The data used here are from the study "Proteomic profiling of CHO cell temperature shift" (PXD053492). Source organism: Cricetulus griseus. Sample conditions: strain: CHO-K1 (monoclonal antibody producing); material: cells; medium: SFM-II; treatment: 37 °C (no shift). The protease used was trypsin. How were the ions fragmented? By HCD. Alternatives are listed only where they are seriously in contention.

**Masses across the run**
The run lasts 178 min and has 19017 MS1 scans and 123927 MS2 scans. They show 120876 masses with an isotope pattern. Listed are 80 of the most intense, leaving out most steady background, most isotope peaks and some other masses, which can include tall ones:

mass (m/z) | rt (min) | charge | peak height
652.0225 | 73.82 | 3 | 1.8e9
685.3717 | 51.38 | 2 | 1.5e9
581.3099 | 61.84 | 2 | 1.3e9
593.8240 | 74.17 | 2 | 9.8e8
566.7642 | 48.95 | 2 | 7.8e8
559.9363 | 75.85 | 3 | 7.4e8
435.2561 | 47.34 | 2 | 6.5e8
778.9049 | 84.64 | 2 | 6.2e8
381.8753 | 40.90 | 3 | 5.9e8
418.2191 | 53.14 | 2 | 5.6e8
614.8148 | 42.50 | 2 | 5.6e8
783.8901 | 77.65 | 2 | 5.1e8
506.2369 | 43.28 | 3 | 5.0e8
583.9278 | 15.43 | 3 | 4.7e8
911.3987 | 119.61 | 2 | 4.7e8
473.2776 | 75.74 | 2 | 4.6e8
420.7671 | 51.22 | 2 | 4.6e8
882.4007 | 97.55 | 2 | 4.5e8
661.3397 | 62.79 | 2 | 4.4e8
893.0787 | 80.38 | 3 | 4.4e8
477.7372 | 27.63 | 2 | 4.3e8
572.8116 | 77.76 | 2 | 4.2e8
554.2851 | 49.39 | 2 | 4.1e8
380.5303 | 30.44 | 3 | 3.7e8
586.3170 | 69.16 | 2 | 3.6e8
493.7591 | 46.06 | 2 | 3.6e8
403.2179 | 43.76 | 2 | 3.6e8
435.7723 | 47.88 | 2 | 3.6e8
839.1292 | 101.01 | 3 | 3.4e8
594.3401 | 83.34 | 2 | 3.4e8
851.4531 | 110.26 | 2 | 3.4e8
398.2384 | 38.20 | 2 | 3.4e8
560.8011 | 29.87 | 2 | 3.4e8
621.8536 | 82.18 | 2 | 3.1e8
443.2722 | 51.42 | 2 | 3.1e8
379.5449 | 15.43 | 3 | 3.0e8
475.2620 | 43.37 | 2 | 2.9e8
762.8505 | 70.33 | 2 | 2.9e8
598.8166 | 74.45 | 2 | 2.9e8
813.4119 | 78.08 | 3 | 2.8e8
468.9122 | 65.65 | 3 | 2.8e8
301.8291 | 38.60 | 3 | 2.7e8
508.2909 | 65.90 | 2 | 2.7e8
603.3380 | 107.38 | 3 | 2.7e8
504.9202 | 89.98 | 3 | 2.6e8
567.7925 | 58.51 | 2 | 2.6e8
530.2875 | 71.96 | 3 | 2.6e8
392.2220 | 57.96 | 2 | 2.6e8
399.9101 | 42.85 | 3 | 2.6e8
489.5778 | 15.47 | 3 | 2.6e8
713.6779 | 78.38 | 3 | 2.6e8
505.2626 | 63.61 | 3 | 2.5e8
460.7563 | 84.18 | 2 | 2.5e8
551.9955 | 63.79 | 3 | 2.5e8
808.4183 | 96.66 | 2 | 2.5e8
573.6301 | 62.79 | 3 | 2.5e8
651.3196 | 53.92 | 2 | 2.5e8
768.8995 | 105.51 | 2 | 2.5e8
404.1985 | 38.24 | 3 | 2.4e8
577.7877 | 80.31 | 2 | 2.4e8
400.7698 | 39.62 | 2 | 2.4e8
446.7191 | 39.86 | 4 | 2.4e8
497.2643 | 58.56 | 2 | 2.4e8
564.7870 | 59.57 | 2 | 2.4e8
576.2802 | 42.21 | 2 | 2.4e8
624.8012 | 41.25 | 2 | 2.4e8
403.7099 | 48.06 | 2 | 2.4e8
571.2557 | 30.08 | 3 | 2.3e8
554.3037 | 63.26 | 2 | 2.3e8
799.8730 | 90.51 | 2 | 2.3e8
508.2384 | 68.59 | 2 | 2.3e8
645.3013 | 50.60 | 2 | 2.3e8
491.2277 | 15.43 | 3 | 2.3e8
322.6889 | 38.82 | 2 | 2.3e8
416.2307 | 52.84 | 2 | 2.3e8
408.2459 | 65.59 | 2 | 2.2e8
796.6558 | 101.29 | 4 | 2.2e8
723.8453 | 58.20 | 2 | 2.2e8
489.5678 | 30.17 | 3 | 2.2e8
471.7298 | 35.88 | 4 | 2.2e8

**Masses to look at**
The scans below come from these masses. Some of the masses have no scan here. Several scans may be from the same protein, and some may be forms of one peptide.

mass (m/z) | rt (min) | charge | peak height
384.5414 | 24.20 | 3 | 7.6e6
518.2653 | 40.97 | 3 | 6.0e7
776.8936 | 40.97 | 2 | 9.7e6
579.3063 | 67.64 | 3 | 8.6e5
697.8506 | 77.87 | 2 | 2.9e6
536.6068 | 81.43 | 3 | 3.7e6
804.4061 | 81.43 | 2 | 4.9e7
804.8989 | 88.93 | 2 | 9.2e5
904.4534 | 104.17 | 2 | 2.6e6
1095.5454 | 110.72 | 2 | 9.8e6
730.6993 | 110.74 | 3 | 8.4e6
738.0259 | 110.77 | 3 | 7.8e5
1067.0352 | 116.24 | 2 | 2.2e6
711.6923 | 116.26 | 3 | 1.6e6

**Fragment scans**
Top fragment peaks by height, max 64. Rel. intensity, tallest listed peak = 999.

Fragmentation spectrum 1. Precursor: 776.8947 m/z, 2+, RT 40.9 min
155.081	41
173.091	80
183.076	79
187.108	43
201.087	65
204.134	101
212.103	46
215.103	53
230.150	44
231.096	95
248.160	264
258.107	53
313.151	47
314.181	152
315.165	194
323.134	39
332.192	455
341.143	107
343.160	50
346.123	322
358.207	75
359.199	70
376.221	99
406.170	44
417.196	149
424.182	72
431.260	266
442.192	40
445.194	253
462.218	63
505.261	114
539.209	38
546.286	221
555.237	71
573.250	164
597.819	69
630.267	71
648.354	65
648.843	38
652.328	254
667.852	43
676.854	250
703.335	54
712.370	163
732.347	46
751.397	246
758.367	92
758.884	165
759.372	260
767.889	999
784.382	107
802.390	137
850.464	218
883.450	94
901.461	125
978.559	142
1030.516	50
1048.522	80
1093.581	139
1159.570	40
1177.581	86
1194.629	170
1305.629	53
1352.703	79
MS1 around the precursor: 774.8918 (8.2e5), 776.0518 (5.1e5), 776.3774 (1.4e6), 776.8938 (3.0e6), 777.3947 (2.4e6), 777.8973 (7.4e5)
Labelled peaks:
248.16 y2
376.22 y3
505.26 y4
652.33 y5
751.40 y6
850.46 y7
978.56 y8
1093.58 y9
1194.63 y10
597.82 y10 2+
648.35 y11 2+
1352.70 y12
676.85 y12 2+
712.37 y13 2+
201.09 b2
258.11 b3
703.34 b7
802.39 b8
901.46 b9
1048.52 b10
1177.58 b11
1305.63 b12
230.15 y2-H2O
358.21 y3-H2O
359.20 y3-NH3
667.85 y12-H2O 2+
183.08 b2-H2O
341.14 b4-H2O
442.19 b5-H2O
343.16 b7-H2O 2+
784.38 b8-H2O
883.45 b9-H2O
1030.52 b10-H2O
1159.57 b11-H2O
173.09 a2
767.89 precursor-H2O 2+
Putative peptide: EAGTTDKVVFEQTK - 99%

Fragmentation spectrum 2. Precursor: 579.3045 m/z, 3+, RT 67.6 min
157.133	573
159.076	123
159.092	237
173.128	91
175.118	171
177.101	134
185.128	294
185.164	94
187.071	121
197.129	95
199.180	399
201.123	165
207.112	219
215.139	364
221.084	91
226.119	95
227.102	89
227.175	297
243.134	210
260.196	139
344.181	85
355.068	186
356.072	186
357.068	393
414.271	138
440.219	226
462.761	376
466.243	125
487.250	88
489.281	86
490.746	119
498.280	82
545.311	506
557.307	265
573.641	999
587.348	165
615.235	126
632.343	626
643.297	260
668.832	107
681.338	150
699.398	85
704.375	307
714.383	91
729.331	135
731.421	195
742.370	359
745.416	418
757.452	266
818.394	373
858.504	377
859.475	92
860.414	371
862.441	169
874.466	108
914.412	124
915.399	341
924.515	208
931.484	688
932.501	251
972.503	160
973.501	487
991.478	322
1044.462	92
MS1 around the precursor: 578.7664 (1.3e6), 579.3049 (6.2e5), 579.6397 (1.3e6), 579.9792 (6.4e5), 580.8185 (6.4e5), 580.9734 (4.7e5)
Labelled peaks:
260.20 y2
545.31 y5
632.34 y6
745.42 y7
874.47 y8
931.48 y9
466.24 y9 2+
557.31 b6
704.38 b7
862.44 b9
991.48 b10
344.18 b7-NH3 2+
487.25 b10-H2O 2+
573.64 precursor-NH3 3+
Putative peptide: KVNSGAFTGEISPGMIK - 99%

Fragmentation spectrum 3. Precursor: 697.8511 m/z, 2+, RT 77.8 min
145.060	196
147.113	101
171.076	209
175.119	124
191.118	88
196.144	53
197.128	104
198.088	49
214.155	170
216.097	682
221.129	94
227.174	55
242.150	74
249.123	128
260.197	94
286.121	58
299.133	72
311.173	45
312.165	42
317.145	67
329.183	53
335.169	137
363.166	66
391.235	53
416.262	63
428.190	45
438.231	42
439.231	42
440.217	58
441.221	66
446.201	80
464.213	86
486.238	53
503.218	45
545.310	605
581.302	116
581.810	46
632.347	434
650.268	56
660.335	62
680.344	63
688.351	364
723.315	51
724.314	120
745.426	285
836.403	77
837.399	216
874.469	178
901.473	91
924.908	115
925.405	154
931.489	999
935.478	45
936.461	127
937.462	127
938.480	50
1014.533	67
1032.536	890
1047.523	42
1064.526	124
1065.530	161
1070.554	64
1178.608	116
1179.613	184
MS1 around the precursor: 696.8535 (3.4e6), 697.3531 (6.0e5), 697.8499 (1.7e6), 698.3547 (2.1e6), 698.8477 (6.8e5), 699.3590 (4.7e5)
Against scan 2, the neutral mass is about 341.20 Da lighter. The peaks in common include that scan's y2, y5, y6, y7, y8 and y9. Shifted by that mass: scan 2's b6 to 216.10 (b3 here), b7 to 363.17 (b4 here).
Labelled peaks:
147.11 y1
260.20 y2
391.24 y3
545.31 y5
632.35 y6
745.43 y7
874.47 y8
931.49 y9
1032.54 y10
1179.61 y11
145.06 b2
216.10 b3
363.17 b4
464.21 b5
1014.53 y10-H2O
581.30 y11-H2O 2+
198.09 b3-H2O
446.20 b5-H2O
335.17 a4
221.13 int FT-CO
249.12 int FT
286.12 int PGM
Putative peptide: SGAFTGEISPGMIK - 99%

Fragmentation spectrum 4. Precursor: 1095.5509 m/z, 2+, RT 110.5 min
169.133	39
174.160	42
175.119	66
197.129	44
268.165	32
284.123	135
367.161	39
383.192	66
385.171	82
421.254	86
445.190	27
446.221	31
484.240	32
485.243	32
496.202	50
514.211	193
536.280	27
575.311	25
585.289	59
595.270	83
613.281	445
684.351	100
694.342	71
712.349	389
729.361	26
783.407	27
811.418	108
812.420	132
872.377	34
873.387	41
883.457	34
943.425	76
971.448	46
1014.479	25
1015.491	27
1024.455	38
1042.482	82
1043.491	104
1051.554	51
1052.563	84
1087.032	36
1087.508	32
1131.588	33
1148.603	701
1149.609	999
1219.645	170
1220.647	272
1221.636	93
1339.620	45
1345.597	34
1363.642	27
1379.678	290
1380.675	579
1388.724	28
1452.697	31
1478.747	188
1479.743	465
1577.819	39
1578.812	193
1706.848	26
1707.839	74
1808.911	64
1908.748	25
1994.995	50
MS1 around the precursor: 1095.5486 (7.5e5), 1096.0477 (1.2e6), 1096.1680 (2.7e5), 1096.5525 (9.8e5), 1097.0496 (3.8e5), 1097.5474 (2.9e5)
Labelled peaks:
175.12 y1
421.25 y3
536.28 y4
812.42 y6
883.46 y7
1051.55 y9
1148.60 y10
1219.65 y11
1379.68 y12
1478.75 y13
1577.82 y14
1706.85 y15
197.13 b2
268.17 b3
383.19 b4
484.24 b5
613.28 b6
712.35 b7
811.42 b8
971.45 b9
1042.48 b10
1131.59 y10-NH3
595.27 b6-H2O
694.34 b7-H2O
169.13 a2
585.29 a6
684.35 a7
1087.03 precursor-NH3 2+
284.12 int PAD
385.17 int PADT
445.19 int DTEV
514.21 int PADTE
1043.49 b10 M+1
1149.61 y10 M+1
Putative peptide: VPADTEVVC(+57.02)APPAAYIDFVR - 99%

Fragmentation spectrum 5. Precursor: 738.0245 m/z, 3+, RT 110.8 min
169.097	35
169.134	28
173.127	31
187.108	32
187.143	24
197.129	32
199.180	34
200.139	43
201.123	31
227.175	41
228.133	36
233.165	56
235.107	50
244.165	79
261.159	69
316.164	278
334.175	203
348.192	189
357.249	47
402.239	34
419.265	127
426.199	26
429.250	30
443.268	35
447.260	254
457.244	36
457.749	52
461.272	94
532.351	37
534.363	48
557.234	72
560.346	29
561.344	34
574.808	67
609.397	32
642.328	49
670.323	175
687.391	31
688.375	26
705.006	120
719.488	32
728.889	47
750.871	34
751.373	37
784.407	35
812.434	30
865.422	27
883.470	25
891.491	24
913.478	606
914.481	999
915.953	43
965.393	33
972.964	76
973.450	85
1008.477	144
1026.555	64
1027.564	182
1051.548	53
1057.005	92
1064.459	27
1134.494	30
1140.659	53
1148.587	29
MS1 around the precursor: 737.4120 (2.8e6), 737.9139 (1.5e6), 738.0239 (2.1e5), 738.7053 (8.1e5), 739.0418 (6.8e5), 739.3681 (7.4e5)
Labelled peaks:
812.43 y6
883.47 y7
1051.55 y9
574.81 y10 2+
972.96 y17 2+
1008.48 y18 2+
1057.01 y19 2+
705.01 y19 3+
197.13 b2
1064.46 b10
169.13 a2
Putative peptide: VPADTEVVC(+57.02)APPAAYIDFVR with a sodium ion in place of a proton (+21.982 Da) (unlocalised) - 35%

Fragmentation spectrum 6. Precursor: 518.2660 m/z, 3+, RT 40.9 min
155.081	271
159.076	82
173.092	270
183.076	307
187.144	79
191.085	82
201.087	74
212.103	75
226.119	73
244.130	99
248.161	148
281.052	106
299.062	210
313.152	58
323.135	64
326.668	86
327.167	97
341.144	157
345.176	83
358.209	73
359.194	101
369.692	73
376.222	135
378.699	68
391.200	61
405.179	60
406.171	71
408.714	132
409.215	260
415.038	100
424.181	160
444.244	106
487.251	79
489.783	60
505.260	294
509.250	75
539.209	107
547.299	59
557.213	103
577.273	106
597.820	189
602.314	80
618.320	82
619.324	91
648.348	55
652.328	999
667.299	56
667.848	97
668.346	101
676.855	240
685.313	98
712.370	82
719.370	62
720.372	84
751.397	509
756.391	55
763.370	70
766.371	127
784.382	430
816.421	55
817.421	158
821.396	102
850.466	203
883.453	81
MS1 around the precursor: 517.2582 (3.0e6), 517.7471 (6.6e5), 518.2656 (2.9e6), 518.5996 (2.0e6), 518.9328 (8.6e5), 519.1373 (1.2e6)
The same neutral mass as scan 1, at another charge and at about the same time. The peaks in common include scan 1's y4, y5, y6, y7, y10 2+, y11 2+, y12 2+ and y13 2+.
Labelled peaks:
248.16 y2
376.22 y3
505.26 y4
652.33 y5
326.67 y5 2+
751.40 y6
850.47 y7
489.78 y8 2+
547.30 y9 2+
597.82 y10 2+
648.35 y11 2+
676.86 y12 2+
712.37 y13 2+
201.09 b2
358.21 y3-H2O
359.19 y3-NH3
487.25 y4-H2O
244.13 y4-H2O 2+
667.85 y12-H2O 2+
668.35 y12-NH3 2+
183.08 b2-H2O
341.14 b4-H2O
557.21 b6-H2O
685.31 b7-H2O
784.38 b8-H2O
883.45 b9-H2O
173.09 a2
159.08 int GT
327.17 int TDK-H2O
345.18 int TDK
405.18 int FEQ
444.24 int TDKV
Putative peptide: EAGTTDKVVFEQTK - 99%

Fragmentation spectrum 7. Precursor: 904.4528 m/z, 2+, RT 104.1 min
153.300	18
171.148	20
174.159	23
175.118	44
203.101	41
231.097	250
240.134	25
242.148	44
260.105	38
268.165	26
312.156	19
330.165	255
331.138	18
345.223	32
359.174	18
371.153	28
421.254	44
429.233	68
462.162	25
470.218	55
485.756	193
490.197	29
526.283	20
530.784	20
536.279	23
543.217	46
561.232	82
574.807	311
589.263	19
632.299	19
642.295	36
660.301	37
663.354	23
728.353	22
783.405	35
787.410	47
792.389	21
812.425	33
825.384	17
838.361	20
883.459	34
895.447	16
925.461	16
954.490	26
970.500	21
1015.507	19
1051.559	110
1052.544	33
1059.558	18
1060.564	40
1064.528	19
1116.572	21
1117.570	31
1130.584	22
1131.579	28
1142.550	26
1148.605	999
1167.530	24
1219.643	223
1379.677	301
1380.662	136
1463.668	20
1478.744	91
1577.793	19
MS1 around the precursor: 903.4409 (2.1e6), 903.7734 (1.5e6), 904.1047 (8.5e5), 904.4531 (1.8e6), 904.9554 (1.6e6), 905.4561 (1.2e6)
Against scan 4, this peptide measures about 382.20 Da lighter. Shared peaks include scan 4's y4, y6, y7, y9, y10, y11, y12 and y13. Moved by the same mass: that scan's b8 to 429.23 (b4 here), b9 to 589.26 (b5 here), b10 to 660.30 (b6 here).
Labelled peaks:
175.12 y1
421.25 y3
536.28 y4
812.43 y6
883.46 y7
1051.56 y9
526.28 y9 2+
1148.61 y10
574.81 y10 2+
1219.64 y11
1379.68 y12
1478.74 y13
231.10 b2
330.17 b3
429.23 b4
589.26 b5
660.30 b6
1130.58 y10-H2O
1131.58 y10-NH3
312.16 b3-H2O
642.30 b6-H2O
203.10 a2
895.45 precursor-H2O 2+
240.13 int PAA
260.11 int VC(+57.02)
359.17 int VVC(+57.02)
Putative peptide: TEVVC(+57.02)APPAAYIDFVR - 99%

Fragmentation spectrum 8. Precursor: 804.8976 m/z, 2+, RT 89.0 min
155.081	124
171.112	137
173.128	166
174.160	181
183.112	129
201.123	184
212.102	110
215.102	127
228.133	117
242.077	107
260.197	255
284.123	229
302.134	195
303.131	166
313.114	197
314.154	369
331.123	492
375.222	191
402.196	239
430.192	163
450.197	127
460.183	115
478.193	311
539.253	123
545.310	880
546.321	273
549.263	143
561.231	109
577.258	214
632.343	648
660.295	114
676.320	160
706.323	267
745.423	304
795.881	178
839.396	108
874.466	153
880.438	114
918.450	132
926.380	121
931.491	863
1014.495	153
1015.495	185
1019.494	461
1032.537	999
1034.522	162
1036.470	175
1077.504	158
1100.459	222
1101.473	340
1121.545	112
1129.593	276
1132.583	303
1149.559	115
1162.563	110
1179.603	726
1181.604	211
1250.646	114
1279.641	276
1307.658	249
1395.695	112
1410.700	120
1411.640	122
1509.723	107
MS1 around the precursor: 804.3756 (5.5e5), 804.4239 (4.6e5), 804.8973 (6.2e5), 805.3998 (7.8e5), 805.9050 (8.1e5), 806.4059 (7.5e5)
Relative to scan 2, this peptide measures about 127.11 Da lighter. Recurring here: scan 2's y2, y5, y6, y7, y8 and y9. Shifted by that mass: that scan's b6 to 430.19 (b5 here), b7 to 577.26 (b6 here).
Labelled peaks:
260.20 y2
545.31 y5
632.34 y6
745.42 y7
874.47 y8
931.49 y9
1032.54 y10
1179.60 y11
1250.65 y12
1307.66 y13
1509.72 y15
215.10 b2
302.13 b3
430.19 b5
577.26 b6
284.12 b3-H2O
660.30 b7-H2O
402.20 a5
549.26 a6
155.08 int PG
173.13 int IS-CO
183.11 int IS-H2O
201.12 int IS
331.12 int N(+0.98)SGA
Putative peptide: VN(+0.98)SGAFTGEISPGMIK - 99%

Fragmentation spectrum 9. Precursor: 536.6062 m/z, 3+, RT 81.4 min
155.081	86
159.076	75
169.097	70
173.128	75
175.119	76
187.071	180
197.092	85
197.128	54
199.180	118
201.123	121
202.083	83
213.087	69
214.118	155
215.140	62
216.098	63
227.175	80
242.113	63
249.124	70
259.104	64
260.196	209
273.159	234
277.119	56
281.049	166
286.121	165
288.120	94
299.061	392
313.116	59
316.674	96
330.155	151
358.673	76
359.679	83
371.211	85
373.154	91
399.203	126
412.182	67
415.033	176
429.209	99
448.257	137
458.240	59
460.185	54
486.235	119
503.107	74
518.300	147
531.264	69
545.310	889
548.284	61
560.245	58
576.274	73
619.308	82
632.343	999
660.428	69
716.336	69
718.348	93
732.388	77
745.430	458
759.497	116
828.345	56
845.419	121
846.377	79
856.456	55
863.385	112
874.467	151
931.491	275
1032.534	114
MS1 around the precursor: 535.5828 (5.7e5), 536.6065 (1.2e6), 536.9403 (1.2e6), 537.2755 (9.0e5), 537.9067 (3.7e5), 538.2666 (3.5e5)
Compared with scan 8, the neutral mass is about 0.98 Da lighter. Shared peaks include that scan's y2, y5, y6, y7, y8, y9 and y10. Shifted by that mass: scan 8's b2 to 214.12, b5 to 429.21, b6 to 576.27.
Labelled peaks:
260.20 y2
448.26 y4
545.31 y5
273.16 y5 2+
632.34 y6
316.67 y6 2+
745.43 y7
874.47 y8
931.49 y9
1032.53 y10
214.12 b2
429.21 b5
576.27 b6
863.39 b9
856.46 y8-H2O
197.09 b2-NH3
412.18 b5-NH3
716.34 b8-H2O
548.28 a6
155.08 int PG
159.08 int TG
173.13 int IS-CO
187.07 int GE
201.12 int IS
202.08 int NS
216.10 int SGA
242.11 int SPG
249.12 int FT
259.10 int NSG
286.12 int PGM
288.12 int TGE
373.15 int SPGM
399.20 int PGMI
Putative peptide: VNSGAFTGEISPGMIK - 99%

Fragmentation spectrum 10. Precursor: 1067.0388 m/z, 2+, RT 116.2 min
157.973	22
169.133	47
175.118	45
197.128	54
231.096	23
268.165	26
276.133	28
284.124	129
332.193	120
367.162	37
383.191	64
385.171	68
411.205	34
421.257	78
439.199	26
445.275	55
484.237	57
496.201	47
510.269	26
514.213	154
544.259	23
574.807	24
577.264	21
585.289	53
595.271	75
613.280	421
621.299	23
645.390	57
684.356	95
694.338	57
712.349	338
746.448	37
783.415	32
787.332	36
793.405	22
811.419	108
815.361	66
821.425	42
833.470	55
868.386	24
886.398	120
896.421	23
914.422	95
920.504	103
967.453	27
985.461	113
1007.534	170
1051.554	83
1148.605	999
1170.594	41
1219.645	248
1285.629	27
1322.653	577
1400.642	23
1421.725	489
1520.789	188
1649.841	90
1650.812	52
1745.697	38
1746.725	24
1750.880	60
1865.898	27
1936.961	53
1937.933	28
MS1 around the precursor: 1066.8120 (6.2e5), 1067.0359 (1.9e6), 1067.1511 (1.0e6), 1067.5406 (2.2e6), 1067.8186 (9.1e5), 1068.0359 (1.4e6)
Against scan 4, the neutral mass is about 57.02 Da lighter. The peaks in common include that scan's b6, b7, b8, y1, y3, y9, y10 and y11. Moved by the same mass: that scan's b9 to 914.42, b10 to 985.46, y12 to 1322.65, y13 to 1421.73, y14 to 1520.79.
Labelled peaks:
175.12 y1
421.26 y3
1051.55 y9
1148.61 y10
574.81 y10 2+
1219.65 y11
1322.65 y12
1421.73 y13
1520.79 y14
1649.84 y15
1750.88 y16
1865.90 y17
197.13 b2
268.17 b3
383.19 b4
484.24 b5
613.28 b6
712.35 b7
811.42 b8
914.42 b9
985.46 b10
595.27 b6-H2O
694.34 b7-H2O
793.41 b8-H2O
896.42 b9-H2O
967.45 b10-H2O
169.13 a2
585.29 a6
684.36 a7
231.10 int TE
284.12 int PAD
385.17 int PADT
514.21 int PADTE
Putative peptide: VPADTEVVCAPPAAYIDFVR - 99%

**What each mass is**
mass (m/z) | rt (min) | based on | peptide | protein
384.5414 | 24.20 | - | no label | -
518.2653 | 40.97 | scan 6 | EAGTTDKVVFEQTK | Triosephosphate isomerase (A0A8C2N272)
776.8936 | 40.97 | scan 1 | EAGTTDKVVFEQTK | Triosephosphate isomerase (A0A8C2N272)
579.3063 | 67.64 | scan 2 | KVNSGAFTGEISPGMIK | Triosephosphate isomerase (A0A8C2N272)
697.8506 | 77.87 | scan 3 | SGAFTGEISPGMIK | Triosephosphate isomerase (A0A8C2N272)
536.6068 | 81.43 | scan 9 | VNSGAFTGEISPGMIK | Triosephosphate isomerase (A0A8C2N272)
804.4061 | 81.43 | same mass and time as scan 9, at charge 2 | VNSGAFTGEISPGMIK | Triosephosphate isomerase (A0A8C2N272)
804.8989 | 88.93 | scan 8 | VN(+0.98)SGAFTGEISPGMIK | Triosephosphate isomerase (A0A8C2N272)
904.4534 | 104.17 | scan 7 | TEVVC(+57.02)APPAAYIDFVR | Triosephosphate isomerase (A0A8C2N272)
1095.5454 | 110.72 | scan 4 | VPADTEVVC(+57.02)APPAAYIDFVR | Triosephosphate isomerase (A0A8C2N272)
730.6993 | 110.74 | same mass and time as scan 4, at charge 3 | VPADTEVVC(+57.02)APPAAYIDFVR | Triosephosphate isomerase (A0A8C2N272)
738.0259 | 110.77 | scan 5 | VPADTEVVC(+57.02)APPAAYIDFVR with a sodium ion in place of a proton (+21.982 Da) (unlocalised) (only a guess) | Triosephosphate isomerase (A0A8C2N272), if the peptide is right
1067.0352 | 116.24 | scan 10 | VPADTEVVCAPPAAYIDFVR | Triosephosphate isomerase (A0A8C2N272)
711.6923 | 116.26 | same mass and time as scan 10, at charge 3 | VPADTEVVCAPPAAYIDFVR | Triosephosphate isomerase (A0A8C2N272)

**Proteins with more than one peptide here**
- Scans 1, 2, 3, 4, 6, 7, 8, 9 and 10: 6 peptides of Triosephosphate isomerase (A0A8C2N272). These scans cover residues 71-90, 106-122 and 173-186 of its 286 residues. Scan 5 may belong here too.